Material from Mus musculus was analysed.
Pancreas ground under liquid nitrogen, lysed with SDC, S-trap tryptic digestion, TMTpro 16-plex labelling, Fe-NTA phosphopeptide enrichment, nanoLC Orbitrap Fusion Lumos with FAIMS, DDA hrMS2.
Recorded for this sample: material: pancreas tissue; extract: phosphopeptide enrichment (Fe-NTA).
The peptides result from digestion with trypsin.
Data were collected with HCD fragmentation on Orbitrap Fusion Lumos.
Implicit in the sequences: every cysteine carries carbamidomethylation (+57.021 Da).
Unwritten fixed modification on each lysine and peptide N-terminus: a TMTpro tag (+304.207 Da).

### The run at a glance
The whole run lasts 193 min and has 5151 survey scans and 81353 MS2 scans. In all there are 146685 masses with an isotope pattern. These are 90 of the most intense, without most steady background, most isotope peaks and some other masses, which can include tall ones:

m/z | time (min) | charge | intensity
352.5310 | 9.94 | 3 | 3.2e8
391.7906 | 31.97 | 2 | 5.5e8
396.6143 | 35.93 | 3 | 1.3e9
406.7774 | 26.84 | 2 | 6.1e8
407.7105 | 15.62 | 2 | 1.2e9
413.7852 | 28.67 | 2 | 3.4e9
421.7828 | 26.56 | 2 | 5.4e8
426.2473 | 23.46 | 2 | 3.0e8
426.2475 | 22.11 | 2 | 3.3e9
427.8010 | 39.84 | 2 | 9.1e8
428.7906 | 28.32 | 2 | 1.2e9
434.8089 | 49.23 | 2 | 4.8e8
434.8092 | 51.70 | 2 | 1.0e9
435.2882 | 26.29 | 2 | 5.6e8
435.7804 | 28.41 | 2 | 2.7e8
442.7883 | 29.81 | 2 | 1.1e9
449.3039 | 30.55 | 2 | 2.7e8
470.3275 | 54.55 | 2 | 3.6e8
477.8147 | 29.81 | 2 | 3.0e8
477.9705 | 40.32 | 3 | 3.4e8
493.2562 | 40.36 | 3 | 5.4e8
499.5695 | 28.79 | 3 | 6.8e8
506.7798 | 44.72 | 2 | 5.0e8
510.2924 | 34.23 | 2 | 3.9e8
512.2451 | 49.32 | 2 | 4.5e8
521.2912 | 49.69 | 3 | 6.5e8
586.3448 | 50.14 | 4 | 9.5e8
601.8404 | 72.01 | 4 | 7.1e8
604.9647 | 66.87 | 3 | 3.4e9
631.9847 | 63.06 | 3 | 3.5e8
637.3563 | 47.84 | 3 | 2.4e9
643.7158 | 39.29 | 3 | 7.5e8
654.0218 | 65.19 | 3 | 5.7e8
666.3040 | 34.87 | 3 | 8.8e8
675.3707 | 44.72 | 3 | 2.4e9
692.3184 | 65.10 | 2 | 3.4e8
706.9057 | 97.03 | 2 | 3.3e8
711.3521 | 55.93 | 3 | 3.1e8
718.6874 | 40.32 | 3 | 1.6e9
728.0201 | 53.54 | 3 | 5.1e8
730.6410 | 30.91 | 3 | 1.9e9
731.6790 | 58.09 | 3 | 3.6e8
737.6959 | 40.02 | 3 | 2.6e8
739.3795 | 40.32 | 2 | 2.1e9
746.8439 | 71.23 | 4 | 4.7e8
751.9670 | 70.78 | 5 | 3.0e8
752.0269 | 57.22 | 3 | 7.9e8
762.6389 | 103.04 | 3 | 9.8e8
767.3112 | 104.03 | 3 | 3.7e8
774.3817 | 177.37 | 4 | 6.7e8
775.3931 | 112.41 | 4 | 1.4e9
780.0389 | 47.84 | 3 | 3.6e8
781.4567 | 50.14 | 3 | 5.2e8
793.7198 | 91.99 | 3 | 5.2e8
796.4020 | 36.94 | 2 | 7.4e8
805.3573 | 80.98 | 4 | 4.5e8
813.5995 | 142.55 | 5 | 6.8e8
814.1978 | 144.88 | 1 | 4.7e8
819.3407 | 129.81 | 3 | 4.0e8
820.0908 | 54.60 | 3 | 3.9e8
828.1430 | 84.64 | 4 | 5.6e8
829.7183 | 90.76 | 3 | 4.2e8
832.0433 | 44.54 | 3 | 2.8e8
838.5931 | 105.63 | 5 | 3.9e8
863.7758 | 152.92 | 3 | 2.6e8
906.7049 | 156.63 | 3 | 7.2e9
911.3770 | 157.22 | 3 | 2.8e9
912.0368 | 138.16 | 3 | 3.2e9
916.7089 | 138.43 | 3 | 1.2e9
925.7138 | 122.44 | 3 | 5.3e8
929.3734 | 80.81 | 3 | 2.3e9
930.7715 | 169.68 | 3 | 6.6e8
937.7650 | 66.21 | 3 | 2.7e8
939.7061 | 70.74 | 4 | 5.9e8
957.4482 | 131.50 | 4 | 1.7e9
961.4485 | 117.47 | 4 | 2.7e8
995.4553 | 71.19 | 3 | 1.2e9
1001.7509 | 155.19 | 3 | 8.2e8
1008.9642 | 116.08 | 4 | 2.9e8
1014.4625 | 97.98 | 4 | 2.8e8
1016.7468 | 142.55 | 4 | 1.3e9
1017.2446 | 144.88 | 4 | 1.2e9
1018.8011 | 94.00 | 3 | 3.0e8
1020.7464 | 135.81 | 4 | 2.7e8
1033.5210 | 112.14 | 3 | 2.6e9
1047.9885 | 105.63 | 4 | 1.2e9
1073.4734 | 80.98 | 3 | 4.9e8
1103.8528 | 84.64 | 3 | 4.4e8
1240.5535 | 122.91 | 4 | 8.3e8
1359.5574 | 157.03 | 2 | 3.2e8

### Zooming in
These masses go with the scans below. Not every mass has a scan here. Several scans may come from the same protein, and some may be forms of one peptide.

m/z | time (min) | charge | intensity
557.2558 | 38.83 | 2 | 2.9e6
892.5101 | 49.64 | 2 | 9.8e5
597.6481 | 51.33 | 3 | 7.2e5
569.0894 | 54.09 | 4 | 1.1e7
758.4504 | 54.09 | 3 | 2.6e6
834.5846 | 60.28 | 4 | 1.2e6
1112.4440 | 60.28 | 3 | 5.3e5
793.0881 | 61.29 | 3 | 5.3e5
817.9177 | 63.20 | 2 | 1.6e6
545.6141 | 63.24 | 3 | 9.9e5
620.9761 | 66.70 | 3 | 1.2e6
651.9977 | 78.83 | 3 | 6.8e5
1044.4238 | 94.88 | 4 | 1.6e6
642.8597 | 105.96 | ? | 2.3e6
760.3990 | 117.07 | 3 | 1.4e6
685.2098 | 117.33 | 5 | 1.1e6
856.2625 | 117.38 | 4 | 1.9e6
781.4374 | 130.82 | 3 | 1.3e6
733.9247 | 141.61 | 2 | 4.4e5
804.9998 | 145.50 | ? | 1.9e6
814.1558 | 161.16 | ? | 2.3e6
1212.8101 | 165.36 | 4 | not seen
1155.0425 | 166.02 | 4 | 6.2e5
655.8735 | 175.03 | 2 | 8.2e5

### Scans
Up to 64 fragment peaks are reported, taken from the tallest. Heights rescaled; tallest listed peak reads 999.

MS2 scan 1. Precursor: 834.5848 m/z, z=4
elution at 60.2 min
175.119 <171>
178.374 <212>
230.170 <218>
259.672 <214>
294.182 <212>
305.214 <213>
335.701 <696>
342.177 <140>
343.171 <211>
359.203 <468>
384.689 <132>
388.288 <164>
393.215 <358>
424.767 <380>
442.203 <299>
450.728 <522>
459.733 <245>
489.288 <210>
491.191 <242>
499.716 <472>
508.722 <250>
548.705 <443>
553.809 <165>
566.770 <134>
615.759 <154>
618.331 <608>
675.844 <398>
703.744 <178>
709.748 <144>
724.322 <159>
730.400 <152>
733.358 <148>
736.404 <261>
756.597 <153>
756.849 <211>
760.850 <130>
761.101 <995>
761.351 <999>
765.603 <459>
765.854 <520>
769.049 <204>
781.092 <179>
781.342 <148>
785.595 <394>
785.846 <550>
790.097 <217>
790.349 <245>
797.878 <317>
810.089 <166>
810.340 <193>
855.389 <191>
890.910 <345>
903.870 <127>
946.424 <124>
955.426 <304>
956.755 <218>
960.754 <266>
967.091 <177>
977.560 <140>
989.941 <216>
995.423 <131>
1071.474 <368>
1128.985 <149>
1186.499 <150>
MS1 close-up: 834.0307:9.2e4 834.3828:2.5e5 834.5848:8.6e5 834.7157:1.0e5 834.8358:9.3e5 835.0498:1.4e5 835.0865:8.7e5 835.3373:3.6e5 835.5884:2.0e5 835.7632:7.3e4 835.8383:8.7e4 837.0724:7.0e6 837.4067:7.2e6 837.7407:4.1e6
Top hit: GRS(+79.97)T(+79.97)DDYS(+79.97)EADEDDEEEGKPSR - highly likely, 90% / GRS(+79.97)T(+79.97)DDY(+79.97)SEADEDDEEEGKPSR - less likely, 5%
Localization is not certain.
Fragment assignments, assuming the first:
mz,ion
175.12,y1
359.20,y3
424.77,y5^2
977.56,y6
489.29,y6^2
553.81,y7^2
618.33,y8^2
675.84,y9^2
733.36,y10^2
797.88,y11^2
855.39,y12^2
890.91,y13^2
955.43,y14^2
259.67,b2^2
343.17,b3^2
491.19,b5^2
548.71,b6^2
342.18,y3-17
946.42,y14-18^2
989.94,y15-98^2
1071.47,y16-98^2
1128.99,y17-98^2
1186.50,y18-98^2
294.18,b3-98^2
384.69,b4-98^2
442.20,b5-98^2
499.72,b6-98^2
810.09,parent-98^4
305.21,whole tag
810.34,parent-98^4 iso1

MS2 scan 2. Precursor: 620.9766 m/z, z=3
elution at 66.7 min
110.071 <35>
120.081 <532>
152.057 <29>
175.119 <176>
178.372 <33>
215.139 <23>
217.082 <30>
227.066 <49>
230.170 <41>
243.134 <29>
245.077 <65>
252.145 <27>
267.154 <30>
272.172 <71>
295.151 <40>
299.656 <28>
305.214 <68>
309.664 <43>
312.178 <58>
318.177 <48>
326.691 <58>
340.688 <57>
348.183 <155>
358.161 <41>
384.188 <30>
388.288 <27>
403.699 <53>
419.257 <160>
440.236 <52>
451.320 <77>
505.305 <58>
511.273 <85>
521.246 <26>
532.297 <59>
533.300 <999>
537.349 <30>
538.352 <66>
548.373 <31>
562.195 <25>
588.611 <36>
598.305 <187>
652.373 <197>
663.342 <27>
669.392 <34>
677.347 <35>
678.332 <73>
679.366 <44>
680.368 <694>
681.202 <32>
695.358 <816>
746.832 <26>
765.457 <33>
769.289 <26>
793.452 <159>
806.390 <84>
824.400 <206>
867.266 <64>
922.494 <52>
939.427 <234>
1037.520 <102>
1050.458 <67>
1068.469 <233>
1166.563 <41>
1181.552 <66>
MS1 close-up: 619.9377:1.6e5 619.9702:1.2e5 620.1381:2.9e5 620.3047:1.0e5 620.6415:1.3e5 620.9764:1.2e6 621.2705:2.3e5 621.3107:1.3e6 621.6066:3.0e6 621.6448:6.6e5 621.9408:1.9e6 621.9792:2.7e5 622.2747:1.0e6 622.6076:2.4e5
Top hit: NNFLEDEPSAQHR - almost certain, 99%
Fragment assignments:
mz,ion
175.12,y1
312.18,y2
440.24,y3
511.27,y4
598.31,y5
299.66,y5^2
695.36,y6
348.18,y6^2
824.40,y7
939.43,y8
1068.47,y9
1181.55,y10
419.26,b1
533.30,b2
680.37,b3
793.45,b4
922.49,b5
1037.52,b6
1166.56,b7
295.15,y2-17
677.35,y6-18
678.33,y6-17
806.39,y7-18
403.70,y7-18^2
1050.46,y9-18
663.34,b3-17
505.31,a2
652.37,a3
765.46,a4
215.14,int(LE-28)
217.08,int(ED-28)
227.07,int(ED-18)
243.13,int(LE)
245.08,int(ED)
358.16,int(LED)
384.19,int(PSAQ)
521.25,int(PSAQH)
110.07,immonium H
120.08,immonium F
305.21,whole tag

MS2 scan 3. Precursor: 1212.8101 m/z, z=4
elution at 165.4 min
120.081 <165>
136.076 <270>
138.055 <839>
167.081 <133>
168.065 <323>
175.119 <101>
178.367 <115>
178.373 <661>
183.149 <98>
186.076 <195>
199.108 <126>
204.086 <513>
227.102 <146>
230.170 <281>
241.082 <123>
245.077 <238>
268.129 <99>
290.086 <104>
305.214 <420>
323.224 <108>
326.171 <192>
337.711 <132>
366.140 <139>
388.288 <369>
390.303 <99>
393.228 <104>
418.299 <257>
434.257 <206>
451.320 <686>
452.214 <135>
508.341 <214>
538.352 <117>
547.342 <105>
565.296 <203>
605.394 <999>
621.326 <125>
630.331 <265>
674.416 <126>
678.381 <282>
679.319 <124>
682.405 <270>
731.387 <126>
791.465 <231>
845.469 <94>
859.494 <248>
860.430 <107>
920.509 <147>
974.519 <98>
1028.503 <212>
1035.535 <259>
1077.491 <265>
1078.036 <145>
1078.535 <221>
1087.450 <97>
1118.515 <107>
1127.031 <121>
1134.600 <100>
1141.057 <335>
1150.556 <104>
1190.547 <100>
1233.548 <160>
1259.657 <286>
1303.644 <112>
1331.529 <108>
Top hit: IES(+79.97)DEEEDFENKVGS(+79.97)PLDYSLVDLPSTNGQS(+79.97)PGK - about even, 40% / IES(+79.97)DEEEDFENKVGSPLDYSLVDLPS(+79.97)TNGQS(+79.97)PGK - less likely, 20% / IES(+79.97)DEEEDFENKVGSPLDYS(+79.97)LVDLPSTNGQS(+79.97)PGK - less likely, 15% / IES(+79.97)DEEEDFENKVGSPLDYSLVDLPST(+79.97)NGQS(+79.97)PGK - less likely, 10% / another sequence or form - less likely, 15%
Localization is not certain.
Fragment assignments, assuming the first:
mz,ion
451.32,y1
508.34,y2
605.39,y3
418.30,b1
547.34,b2
1087.45,b6
1331.53,b8
1077.49,b12^2
1127.03,b13^2
674.42,y4-98
337.71,y4-98^2
859.49,y6-98
731.39,b4-98
860.43,b5-98
1118.52,b7-98
1233.55,b8-98
1028.50,b12-98^2
1078.04,b13-98^2
390.30,a1
326.17,int(PLD)
120.08,immonium F
136.08,immonium Y
305.21,whole tag
1078.54,b13-98^2 iso1

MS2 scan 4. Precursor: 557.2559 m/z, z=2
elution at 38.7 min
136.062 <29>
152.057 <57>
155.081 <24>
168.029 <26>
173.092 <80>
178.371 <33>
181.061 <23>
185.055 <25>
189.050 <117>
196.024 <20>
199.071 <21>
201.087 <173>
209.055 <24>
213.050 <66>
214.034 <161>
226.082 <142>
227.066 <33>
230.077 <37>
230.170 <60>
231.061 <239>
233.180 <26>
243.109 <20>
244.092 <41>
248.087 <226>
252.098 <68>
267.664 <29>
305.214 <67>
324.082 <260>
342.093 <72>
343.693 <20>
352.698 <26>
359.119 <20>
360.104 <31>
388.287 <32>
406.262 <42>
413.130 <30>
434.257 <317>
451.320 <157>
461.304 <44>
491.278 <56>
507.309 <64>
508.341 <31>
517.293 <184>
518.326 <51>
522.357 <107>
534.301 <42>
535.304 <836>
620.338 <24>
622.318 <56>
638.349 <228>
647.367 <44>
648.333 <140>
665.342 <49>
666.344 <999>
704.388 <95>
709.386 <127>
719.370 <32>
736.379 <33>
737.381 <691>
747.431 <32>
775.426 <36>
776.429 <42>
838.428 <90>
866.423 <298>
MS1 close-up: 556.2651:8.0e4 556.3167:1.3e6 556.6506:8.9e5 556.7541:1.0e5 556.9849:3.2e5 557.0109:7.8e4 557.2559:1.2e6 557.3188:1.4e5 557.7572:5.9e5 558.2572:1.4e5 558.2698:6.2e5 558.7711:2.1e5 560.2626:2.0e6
Top hit: ETMAEND - almost certain, 98%
Fragment assignments:
mz,ion
248.09,y2
434.26,b1
535.30,b2
666.34,b3
737.38,b4
866.42,b5
230.08,y2-18
231.06,y2-17
359.12,y3-18
360.10,y3-17
517.29,b2-18
648.33,b3-18
719.37,b4-18
406.26,a1
507.31,a2
638.35,a3
709.39,a4
838.43,a5
173.09,int(AE-28)
201.09,int(AE)
226.08,int(EN-18)
244.09,int(EN)
305.21,whole tag

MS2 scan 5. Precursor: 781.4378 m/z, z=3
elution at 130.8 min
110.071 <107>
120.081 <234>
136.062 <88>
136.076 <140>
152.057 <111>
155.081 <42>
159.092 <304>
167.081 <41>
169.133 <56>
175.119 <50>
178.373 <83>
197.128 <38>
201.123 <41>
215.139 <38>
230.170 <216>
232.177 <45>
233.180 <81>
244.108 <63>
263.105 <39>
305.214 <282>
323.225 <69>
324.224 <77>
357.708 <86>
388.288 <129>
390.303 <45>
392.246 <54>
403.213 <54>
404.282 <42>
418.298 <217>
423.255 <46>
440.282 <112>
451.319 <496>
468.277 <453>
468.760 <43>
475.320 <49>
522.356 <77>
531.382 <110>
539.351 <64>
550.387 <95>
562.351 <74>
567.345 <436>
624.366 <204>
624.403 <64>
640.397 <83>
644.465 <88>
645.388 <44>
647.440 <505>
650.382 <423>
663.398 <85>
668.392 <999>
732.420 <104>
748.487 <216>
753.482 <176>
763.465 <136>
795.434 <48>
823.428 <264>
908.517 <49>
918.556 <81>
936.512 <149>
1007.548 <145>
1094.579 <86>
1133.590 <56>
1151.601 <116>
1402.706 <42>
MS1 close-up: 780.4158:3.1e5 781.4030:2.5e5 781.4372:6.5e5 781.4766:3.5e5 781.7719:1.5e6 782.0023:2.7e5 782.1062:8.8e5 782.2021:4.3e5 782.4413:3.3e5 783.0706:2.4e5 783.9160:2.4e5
Top hit: LGSTCLASGWGSITPVK - almost certain, 99%
Fragment assignments:
mz,ion
451.32,y1
550.39,y2
647.44,y3
324.22,y3^2
748.49,y4
418.30,b1
475.32,b2
562.35,b3
663.40,b4
823.43,b5
936.51,b6
1007.55,b7
1094.58,b8
1151.60,b9
645.39,b4-18
1133.59,b9-18
390.30,a1
795.43,a5
908.52,a6
169.13,int(PV-28)
197.13,int(PV)
201.12,int(SI)
215.14,int(IT)
244.11,int(GW)
159.09,immonium W
305.21,whole tag

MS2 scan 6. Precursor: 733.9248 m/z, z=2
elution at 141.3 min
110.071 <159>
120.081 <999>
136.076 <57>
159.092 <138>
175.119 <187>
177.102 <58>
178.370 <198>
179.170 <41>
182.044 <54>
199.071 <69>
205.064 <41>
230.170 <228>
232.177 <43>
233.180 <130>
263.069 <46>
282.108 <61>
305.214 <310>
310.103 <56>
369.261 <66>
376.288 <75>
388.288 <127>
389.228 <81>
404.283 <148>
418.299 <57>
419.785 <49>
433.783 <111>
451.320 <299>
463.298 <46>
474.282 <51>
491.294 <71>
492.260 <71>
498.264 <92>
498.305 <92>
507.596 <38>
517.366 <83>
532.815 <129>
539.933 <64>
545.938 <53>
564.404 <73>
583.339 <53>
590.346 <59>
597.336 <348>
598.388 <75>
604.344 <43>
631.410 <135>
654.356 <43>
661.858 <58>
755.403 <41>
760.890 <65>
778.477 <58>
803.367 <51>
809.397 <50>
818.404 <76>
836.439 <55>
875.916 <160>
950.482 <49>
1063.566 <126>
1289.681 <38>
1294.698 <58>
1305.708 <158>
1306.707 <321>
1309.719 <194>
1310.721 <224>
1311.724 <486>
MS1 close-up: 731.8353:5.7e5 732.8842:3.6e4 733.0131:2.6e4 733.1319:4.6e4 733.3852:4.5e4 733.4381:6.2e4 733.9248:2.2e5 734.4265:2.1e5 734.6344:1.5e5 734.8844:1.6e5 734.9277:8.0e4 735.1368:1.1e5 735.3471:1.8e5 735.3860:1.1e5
Top hit: VLNFNTWIR - almost certain, 99%
Fragment assignments:
mz,ion
175.12,y1
474.28,y3
836.44,y6
950.48,y7
1063.57,y8
404.28,b1
517.37,b2
631.41,b3
778.48,b4
376.29,a1
120.08,immonium F
159.09,immonium W
305.21,whole tag

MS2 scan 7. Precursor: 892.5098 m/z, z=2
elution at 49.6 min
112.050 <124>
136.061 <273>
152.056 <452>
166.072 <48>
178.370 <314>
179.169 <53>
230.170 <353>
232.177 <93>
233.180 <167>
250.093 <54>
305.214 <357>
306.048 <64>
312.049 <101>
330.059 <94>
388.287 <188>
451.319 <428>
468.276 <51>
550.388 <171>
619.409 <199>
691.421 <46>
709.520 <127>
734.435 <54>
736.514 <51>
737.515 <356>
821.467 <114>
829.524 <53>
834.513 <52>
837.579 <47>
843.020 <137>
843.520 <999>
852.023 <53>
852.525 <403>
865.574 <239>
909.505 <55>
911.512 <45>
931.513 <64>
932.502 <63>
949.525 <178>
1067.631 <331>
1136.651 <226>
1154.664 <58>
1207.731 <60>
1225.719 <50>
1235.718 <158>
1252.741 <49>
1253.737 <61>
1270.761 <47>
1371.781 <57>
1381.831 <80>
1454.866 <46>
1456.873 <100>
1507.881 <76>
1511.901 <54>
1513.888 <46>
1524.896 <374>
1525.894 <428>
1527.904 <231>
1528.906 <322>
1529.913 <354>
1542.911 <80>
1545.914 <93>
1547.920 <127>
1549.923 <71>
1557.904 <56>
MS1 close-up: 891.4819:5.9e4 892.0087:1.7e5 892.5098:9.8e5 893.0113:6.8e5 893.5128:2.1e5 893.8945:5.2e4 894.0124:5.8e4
Top hit: KQSDS(+79.97)VK - almost certain, 99%
Fragment assignments:
mz,ion
451.32,y1
550.39,y2
737.52,b1
865.57,b2
1067.63,b4
619.41,y3-98
734.44,y4-98
821.47,y5-98
949.53,y6-98
1136.65,b5-98
1235.72,b6-98
709.52,a1
837.58,a2
843.52,parent-98^2
305.21,whole tag

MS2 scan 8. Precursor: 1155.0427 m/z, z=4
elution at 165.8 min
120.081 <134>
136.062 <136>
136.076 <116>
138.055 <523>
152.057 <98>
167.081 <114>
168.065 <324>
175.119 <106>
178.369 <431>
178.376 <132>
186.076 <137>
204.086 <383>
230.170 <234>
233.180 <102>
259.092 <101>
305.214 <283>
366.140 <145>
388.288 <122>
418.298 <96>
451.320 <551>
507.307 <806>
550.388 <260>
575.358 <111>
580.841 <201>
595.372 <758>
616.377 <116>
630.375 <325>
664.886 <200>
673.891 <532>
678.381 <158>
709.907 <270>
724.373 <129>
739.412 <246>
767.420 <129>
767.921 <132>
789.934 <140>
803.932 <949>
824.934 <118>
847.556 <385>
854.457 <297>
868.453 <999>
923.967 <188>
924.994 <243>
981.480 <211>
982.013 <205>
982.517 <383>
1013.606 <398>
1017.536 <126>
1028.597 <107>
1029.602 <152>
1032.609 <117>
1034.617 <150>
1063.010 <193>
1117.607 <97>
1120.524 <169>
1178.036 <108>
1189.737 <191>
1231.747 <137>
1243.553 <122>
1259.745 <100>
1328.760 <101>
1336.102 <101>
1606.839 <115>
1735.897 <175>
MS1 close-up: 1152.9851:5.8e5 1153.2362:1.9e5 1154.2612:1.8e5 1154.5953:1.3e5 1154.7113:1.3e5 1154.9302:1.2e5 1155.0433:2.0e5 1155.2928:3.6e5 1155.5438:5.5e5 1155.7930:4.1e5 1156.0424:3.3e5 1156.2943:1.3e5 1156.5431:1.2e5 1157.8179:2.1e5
Top hit: NRPLLDFVSMEELNAMDDYDS(+79.97)EDDNDWRPTVVK - almost certain, 99%
Fragment assignments:
mz,ion
451.32,y1
550.39,y2
847.56,y5
1189.74,y7
595.37,y7^2
709.91,y9^2
767.42,y10^2
824.93,y11^2
575.36,b2
1013.61,b6
507.31,b6^2
580.84,b7^2
1259.75,b8
630.38,b8^2
673.89,b9^2
739.41,b10^2
803.93,b11^2
1735.90,b12
868.45,b12^2
924.99,b13^2
982.01,b14^2
1017.54,b15^2
923.97,y13-98^2
981.48,y14-98^2
1063.01,y15-98^2
1120.52,y16-98^2
1178.04,y17-98^2
1243.55,y18-98^2
1336.10,y20-98^2
1328.76,b9-18
664.89,b9-18^2
1231.75,a8
259.09,int(EE)
120.08,immonium F
136.08,immonium Y
305.21,whole tag
767.92,y10^2 iso1
982.52,b14^2 iso1

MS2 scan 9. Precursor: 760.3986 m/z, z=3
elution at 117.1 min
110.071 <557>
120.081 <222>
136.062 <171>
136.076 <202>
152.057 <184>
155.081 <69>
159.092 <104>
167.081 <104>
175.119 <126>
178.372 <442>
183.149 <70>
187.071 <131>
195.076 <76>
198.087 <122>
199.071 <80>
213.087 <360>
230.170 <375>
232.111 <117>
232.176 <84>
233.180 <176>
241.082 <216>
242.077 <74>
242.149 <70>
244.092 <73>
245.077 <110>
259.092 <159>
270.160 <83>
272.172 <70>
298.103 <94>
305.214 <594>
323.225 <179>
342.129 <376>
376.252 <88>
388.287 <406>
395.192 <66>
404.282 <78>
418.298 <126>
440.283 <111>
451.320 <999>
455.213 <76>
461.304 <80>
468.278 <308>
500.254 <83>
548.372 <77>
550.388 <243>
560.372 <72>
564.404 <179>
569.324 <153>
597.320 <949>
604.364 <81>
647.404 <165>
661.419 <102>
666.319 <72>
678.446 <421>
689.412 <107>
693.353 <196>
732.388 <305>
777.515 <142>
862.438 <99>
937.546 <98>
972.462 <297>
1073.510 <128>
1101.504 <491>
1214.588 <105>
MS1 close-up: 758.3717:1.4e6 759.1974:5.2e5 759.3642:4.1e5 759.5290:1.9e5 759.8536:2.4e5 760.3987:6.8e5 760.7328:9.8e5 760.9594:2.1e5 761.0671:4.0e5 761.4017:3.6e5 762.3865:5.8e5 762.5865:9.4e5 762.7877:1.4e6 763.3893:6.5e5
Top hit: YEYPDELQCVNLK - almost certain, 99%
Fragment assignments:
mz,ion
451.32,y1
564.40,y2
678.45,y3
777.52,y4
937.55,y5
468.28,b1
597.32,b2
972.46,b5
1101.50,b6
1214.59,b7
661.42,y3-17
440.28,a1
569.32,a2
732.39,a3
1073.51,a6
342.13,int(PDE)
455.21,int(PDEL)
136.08,immonium Y
305.21,whole tag

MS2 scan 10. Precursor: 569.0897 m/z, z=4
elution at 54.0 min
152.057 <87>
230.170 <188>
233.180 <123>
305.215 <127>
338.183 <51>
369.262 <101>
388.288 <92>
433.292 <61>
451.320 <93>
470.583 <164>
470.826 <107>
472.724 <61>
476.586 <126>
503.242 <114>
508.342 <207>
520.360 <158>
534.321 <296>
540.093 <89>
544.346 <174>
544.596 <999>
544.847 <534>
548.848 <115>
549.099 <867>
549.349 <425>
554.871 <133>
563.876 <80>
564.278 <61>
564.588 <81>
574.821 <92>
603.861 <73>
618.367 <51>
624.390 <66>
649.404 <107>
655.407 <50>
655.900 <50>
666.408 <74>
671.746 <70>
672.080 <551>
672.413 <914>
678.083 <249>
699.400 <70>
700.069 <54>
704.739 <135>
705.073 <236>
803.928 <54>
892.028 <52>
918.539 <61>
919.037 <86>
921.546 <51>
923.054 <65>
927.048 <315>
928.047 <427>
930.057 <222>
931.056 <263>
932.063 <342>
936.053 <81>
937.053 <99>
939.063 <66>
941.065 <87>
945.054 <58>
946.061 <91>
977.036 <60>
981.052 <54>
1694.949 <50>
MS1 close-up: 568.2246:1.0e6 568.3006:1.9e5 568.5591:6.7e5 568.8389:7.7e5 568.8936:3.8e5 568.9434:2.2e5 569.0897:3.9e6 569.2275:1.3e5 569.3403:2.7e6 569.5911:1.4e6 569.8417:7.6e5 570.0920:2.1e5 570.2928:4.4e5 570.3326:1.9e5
Top hit: KQSDS(+79.97)VKGK - almost certain, 99%
Fragment assignments:
mz,ion
451.32,y1
508.34,y2
470.83,y3^2
520.36,y4^2
603.86,y5^2
369.26,b1^2
433.29,b2^2
534.32,b4^2
554.87,y5-98^2
655.90,y7-98^2
618.37,b6-98^2
544.60,parent-98^4
564.59,parent-18^4
305.22,whole tag
544.85,parent-98^4 iso1

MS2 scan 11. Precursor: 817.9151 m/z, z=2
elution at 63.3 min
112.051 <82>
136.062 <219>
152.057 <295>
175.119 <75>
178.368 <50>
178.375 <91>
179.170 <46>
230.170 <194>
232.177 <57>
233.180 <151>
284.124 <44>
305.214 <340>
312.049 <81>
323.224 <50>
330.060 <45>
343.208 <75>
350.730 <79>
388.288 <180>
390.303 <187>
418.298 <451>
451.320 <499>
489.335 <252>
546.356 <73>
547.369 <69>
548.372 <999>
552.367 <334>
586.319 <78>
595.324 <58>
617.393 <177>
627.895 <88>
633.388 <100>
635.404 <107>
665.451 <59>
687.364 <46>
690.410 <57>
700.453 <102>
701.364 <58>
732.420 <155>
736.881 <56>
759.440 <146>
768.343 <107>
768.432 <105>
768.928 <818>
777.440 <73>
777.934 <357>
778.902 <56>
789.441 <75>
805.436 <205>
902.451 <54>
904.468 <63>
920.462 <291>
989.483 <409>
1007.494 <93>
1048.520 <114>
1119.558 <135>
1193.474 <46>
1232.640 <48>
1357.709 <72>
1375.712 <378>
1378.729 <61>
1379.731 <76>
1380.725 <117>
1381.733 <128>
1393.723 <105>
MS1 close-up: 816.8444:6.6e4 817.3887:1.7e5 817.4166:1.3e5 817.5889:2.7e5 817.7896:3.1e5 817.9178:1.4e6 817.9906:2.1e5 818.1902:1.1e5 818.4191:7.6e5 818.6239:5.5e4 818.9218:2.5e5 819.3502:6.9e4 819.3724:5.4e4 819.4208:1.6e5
Top hit: LAGSGDDS(+79.97)PK - almost certain, 99%
Fragment assignments:
mz,ion
451.32,y1
548.37,y2
418.30,b1
489.34,b2
546.36,b3
633.39,b4
690.41,b5
805.44,b6
920.46,b7
617.39,y3-98
732.42,y4-98
904.47,y6-98
1048.52,y8-98
1119.56,y9-98
902.45,b7-18
989.48,b8-98
390.30,a1
777.44,a6
768.93,parent-98^2
305.21,whole tag

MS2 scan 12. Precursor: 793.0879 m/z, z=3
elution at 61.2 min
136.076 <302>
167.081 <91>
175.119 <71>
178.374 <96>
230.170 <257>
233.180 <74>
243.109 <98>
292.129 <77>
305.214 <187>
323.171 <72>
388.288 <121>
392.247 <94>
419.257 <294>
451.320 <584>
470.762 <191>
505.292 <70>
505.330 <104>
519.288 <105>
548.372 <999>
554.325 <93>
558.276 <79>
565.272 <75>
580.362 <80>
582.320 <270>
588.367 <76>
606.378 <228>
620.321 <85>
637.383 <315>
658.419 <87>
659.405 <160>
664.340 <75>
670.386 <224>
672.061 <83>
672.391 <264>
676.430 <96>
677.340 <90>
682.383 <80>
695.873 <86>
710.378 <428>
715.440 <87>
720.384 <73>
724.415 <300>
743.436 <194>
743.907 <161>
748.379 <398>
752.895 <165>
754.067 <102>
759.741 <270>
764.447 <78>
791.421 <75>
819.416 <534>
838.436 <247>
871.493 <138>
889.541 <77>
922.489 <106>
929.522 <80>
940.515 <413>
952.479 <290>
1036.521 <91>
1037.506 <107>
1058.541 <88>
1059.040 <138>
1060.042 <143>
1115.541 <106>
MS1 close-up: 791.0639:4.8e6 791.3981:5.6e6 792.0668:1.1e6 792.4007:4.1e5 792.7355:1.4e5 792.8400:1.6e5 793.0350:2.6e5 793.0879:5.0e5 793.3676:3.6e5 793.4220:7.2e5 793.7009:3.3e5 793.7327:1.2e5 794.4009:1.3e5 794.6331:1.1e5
Top hit: SLTHQS(+79.97)PPQQNVQPK - almost certain, 99%
Fragment assignments:
mz,ion
451.32,y1
548.37,y2
676.43,y3
889.54,y5
670.39,y9^2
392.25,b1
505.33,b2
606.38,b3
743.44,b4
871.49,b5
658.42,y3-18
659.41,y3-17
588.37,b3-18
940.52,b6-98
470.76,b6-98^2
519.29,b7-98^2
695.87,b10-98^2
752.90,b11-98^2
715.44,a4
323.17,int(PPQ)
565.27,int(PPQQN)
664.34,int(PPQQNV)
305.21,whole tag

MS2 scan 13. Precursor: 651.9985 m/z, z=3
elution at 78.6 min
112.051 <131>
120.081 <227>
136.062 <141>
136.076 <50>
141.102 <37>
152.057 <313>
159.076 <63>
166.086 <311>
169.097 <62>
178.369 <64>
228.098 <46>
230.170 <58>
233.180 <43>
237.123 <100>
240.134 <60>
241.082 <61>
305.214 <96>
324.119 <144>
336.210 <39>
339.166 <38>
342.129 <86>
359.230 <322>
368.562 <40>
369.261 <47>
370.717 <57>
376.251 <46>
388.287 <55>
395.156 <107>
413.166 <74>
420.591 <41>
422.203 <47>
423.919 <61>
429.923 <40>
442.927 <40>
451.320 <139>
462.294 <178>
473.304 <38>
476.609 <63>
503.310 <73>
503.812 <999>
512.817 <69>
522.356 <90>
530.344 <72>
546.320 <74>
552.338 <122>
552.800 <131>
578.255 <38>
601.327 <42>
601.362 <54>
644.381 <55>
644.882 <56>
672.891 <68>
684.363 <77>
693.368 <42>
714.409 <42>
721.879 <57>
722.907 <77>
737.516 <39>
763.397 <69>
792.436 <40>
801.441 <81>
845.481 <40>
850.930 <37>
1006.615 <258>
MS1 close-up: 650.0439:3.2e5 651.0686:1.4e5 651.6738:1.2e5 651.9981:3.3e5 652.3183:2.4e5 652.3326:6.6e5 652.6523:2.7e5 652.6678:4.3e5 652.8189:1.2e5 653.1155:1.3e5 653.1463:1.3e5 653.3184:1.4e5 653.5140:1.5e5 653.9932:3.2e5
Top hit: KGET(+79.97)PPSGTSSAF - almost certain, 99%
Fragment assignments:
mz,ion
166.09,y1
237.12,y2
737.52,b1
369.26,b1^2
462.29,b3^2
552.80,b4^2
601.33,b5^2
693.37,b7^2
721.88,b8^2
1006.62,b4-98
503.81,b4-98^2
552.34,b5-98^2
644.38,b7-98^2
684.36,b7-18^2
672.89,b8-98^2
763.40,b9-18^2
159.08,int(GT)
339.17,int(PPSG)
120.08,immonium F
305.21,whole tag
644.88,b7-98^2 iso1

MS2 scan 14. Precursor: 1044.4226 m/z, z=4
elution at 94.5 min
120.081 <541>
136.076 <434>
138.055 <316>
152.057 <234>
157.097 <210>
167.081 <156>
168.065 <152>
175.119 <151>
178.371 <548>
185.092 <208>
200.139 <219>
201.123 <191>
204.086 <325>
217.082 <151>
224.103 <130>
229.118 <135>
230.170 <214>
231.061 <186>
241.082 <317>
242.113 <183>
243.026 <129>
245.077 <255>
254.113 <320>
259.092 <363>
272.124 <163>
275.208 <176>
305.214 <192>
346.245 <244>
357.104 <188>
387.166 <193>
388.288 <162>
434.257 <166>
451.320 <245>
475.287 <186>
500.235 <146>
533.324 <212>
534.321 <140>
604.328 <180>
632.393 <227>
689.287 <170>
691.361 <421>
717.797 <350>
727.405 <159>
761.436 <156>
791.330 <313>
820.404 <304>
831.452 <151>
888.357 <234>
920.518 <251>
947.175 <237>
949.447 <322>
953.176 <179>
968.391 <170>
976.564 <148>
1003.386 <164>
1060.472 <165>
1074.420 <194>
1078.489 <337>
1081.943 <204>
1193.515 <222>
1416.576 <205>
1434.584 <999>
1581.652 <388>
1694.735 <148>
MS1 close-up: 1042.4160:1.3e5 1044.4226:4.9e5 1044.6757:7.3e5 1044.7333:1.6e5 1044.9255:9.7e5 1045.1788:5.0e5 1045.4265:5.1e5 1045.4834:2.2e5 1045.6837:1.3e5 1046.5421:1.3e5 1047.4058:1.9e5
Top hit: unassigned

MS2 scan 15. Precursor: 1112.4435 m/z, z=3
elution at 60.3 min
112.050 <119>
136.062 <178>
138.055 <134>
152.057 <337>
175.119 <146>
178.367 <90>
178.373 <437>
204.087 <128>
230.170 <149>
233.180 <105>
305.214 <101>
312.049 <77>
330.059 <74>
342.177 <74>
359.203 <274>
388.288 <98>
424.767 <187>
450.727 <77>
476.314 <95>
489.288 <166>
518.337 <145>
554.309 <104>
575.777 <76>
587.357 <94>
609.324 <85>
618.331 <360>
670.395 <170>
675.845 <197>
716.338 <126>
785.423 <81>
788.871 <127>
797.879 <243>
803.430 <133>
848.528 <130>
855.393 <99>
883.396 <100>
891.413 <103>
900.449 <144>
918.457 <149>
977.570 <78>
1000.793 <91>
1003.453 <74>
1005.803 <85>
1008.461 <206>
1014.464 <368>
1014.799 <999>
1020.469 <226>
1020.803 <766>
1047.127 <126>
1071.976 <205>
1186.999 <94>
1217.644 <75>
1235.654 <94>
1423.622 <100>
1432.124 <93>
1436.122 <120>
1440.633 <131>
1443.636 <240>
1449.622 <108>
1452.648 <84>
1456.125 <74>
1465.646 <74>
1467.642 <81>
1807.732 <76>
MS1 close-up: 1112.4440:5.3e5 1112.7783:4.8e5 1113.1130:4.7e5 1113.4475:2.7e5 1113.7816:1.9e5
The same neutral mass as scan 1, in a different charge state and at about the same time. A modification may sit on another residue here, which would move the fragments between the two sites. Shared peaks include scan 1's y3, y5^2, y6, y6^2, y8^2, y9^2, y11^2 and y12^2.
Top hit: GRS(+79.97)TDDY(+79.97)S(+79.97)EADEDDEEEGKPSR - highly likely, 85% / GRST(+79.97)DDY(+79.97)S(+79.97)EADEDDEEEGKPSR - less likely, 10%
Localization is not certain.
Fragment assignments, assuming the first:
mz,ion
175.12,y1
359.20,y3
848.53,y5
424.77,y5^2
977.57,y6
489.29,y6^2
1235.65,y8
618.33,y8^2
675.85,y9^2
797.88,y11^2
855.39,y12^2
518.34,b2
342.18,y3-17
1217.64,y8-18
609.32,y8-18^2
788.87,y11-18^2
587.36,b3-98
803.43,b5-98
883.40,b5-18
918.46,b6-98
305.21,whole tag

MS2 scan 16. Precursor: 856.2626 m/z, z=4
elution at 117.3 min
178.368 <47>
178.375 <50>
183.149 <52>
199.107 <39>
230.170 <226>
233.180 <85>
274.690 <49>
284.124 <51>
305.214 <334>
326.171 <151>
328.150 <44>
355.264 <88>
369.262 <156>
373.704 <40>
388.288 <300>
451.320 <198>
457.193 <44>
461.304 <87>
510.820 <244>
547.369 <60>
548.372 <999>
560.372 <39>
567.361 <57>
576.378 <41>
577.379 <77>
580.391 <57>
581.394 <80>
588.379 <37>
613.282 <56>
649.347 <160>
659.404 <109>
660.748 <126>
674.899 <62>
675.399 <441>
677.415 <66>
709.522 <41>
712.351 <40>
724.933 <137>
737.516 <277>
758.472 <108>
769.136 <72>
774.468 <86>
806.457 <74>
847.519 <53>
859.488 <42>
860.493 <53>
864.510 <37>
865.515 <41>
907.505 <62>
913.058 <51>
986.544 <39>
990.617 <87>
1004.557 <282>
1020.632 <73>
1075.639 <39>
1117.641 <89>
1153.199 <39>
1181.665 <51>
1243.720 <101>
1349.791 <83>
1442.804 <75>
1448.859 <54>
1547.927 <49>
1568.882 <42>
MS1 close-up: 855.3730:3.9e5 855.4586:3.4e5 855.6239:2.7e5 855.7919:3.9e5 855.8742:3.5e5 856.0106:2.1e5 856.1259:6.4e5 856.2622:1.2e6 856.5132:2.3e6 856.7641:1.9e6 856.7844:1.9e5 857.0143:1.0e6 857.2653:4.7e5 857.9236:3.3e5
Top hit: KPADITDVVKPIDLPTEEPK - almost certain, 99%
Fragment assignments:
mz,ion
451.32,y1
548.37,y2
274.69,y2^2
677.42,y3
806.46,y4
907.51,y5
1004.56,y6
1117.64,y7
1442.80,y10
737.52,b1
369.26,b1^2
1020.63,b4
510.82,b4^2
567.36,b5^2
1349.79,b7
675.40,b7^2
1448.86,b8
724.93,b8^2
1547.93,b9
774.47,b9^2
990.62,b10^2
660.75,b10^3
1153.20,b13^2
769.14,b13^3
659.40,y3-18
986.54,y6-18
709.52,a1
199.11,int(PT)
284.12,int(PAD)
326.17,int(PID)
328.15,int(PTE)
457.19,int(PTEE)
613.28,int(PADITD)
758.47,int(KPID)
305.21,whole tag

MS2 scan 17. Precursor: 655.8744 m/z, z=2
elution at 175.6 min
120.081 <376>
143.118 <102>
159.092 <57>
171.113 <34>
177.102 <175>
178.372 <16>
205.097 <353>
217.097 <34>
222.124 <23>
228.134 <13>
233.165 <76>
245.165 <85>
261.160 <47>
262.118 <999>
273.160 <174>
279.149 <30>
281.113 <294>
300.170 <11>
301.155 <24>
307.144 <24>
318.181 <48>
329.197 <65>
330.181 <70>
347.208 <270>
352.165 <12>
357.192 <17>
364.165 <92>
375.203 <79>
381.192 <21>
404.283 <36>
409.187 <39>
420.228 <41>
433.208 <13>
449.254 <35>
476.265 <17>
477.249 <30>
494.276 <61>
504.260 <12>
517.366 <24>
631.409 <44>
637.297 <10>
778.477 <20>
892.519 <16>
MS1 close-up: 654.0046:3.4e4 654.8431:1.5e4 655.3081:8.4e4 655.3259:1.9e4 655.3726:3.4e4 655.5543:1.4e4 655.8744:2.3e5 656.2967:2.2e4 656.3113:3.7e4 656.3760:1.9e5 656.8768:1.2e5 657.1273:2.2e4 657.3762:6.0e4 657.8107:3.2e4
Compared with scan 6, the neutral mass is about 156.10 Da lighter. The peaks in common include that scan's b1, b2, b3 and b4. Moved by the same mass: scan 6's y3 to 318.18 (y2 here).
Top hit: VLNFNTWI - more likely than not, 75% / another sequence or form - less likely, 25%
Fragment assignments:
mz,ion
318.18,y2
404.28,b1
517.37,b2
631.41,b3
778.48,b4
892.52,b5
300.17,y2-18
120.08,immonium F
159.09,immonium W

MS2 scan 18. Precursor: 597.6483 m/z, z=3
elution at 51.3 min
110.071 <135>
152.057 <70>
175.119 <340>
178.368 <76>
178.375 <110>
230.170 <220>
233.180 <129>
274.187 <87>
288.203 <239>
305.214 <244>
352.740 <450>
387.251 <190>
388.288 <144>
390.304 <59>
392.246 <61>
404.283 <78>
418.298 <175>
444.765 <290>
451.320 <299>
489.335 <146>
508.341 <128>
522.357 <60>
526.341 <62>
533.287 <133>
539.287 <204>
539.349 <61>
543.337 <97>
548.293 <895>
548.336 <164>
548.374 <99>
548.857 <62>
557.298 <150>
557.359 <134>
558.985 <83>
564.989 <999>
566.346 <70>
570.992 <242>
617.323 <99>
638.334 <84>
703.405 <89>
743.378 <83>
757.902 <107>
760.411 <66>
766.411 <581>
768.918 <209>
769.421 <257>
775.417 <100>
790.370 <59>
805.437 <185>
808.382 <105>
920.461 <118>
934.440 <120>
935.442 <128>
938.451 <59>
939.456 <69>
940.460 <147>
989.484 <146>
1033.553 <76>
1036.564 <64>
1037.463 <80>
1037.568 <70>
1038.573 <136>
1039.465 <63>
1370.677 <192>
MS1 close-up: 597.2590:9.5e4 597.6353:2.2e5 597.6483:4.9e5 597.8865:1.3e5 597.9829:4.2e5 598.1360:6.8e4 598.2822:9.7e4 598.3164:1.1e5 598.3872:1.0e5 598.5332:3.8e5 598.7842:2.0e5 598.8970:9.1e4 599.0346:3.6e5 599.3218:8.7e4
Compared with scan 11, this peptide measures about 156.11 Da heavier. The peaks in common include scan 11's b1, b2, b6 and b7.
Top hit: LAGSGDDS(+79.97)PKR - almost certain, 99%
Fragment assignments:
mz,ion
175.12,y1
352.74,y3^2
418.30,b1
489.34,b2
805.44,b6
920.46,b7
387.25,y4-98^2
444.77,y5-98^2
638.33,y10-98^2
989.48,b8-98
390.30,a1
564.99,parent-98^3
305.21,whole tag

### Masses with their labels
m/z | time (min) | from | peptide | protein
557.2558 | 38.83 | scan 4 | ETMAEND | Klk1
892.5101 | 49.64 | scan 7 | KQSDS(+79.97)VK | Serf2
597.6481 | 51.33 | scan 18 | LAGSGDDS(+79.97)PKR | Ppp1r18
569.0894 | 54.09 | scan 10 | KQSDS(+79.97)VKGK | Serf2
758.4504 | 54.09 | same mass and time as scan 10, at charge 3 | KQSDS(+79.97)VKGK | Serf2
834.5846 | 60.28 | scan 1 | GRS(+79.97)T(+79.97)DDYS(+79.97)EADEDDEEEGKPSR (site uncertain) | Rsf1
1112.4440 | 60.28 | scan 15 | GRS(+79.97)TDDY(+79.97)S(+79.97)EADEDDEEEGKPSR (site uncertain) | Rsf1
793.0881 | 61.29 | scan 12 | SLTHQS(+79.97)PPQQNVQPK | Brd4
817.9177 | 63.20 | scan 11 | LAGSGDDS(+79.97)PK | Ppp1r18
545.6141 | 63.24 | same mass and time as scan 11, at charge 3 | LAGSGDDS(+79.97)PK | Ppp1r18
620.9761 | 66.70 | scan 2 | NNFLEDEPSAQHR | Klk1
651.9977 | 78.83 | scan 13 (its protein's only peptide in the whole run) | KGET(+79.97)PPSGTSSAF | Dab2 (rests on one peptide)
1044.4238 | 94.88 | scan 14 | unknown | -
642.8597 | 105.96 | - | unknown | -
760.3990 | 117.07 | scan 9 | YEYPDELQCVNLK | Klk1
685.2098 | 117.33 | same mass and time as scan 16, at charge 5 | KPADITDVVKPIDLPTEEPK | Klk1 (or a close relative)
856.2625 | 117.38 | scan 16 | KPADITDVVKPIDLPTEEPK | Klk1 (or a close relative)
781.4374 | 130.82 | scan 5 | LGSTCLASGWGSITPVK | Klk1
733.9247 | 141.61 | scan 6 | VLNFNTWIR | Klk1
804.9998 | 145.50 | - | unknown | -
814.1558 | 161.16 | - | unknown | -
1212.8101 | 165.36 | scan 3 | IES(+79.97)DEEEDFENKVGS(+79.97)PLDYSLVDLPSTNGQS(+79.97)PGK (site uncertain) | Rsf1
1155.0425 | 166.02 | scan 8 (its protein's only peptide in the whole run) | NRPLLDFVSMEELNAMDDYDS(+79.97)EDDNDWRPTVVK | Phf14 (rests on one peptide)
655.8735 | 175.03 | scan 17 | VLNFNTWI (uncertain) | Klk1, if the peptide is right

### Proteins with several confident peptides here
- Scans 1, 3 and 15: 2 peptides of Remodeling and spacing factor 1 (Rsf1, E9PWW9). These scans cover residues 1279-1300 and 1345-1378 of its 1441 residues.
- Scans 2, 4, 5, 6, 9 and 16: 6 peptides of Kallikrein-1 (Klk1, P15947). These scans cover residues 78-90, 128-177 and 246-261 of its 261 residues. 1 of the peptides could also come from a close relative. Scan 17 may belong here too.
- Scans 7 and 10: 2 peptides of Small EDRK-rich factor 2 (Serf2, P84102). These scans cover residues 17-25 of its 59 residues.
- Scans 11 and 18: 2 peptides of Phostensin (Ppp1r18, Q8BQ30). These scans cover residues 205-215 of its 594 residues.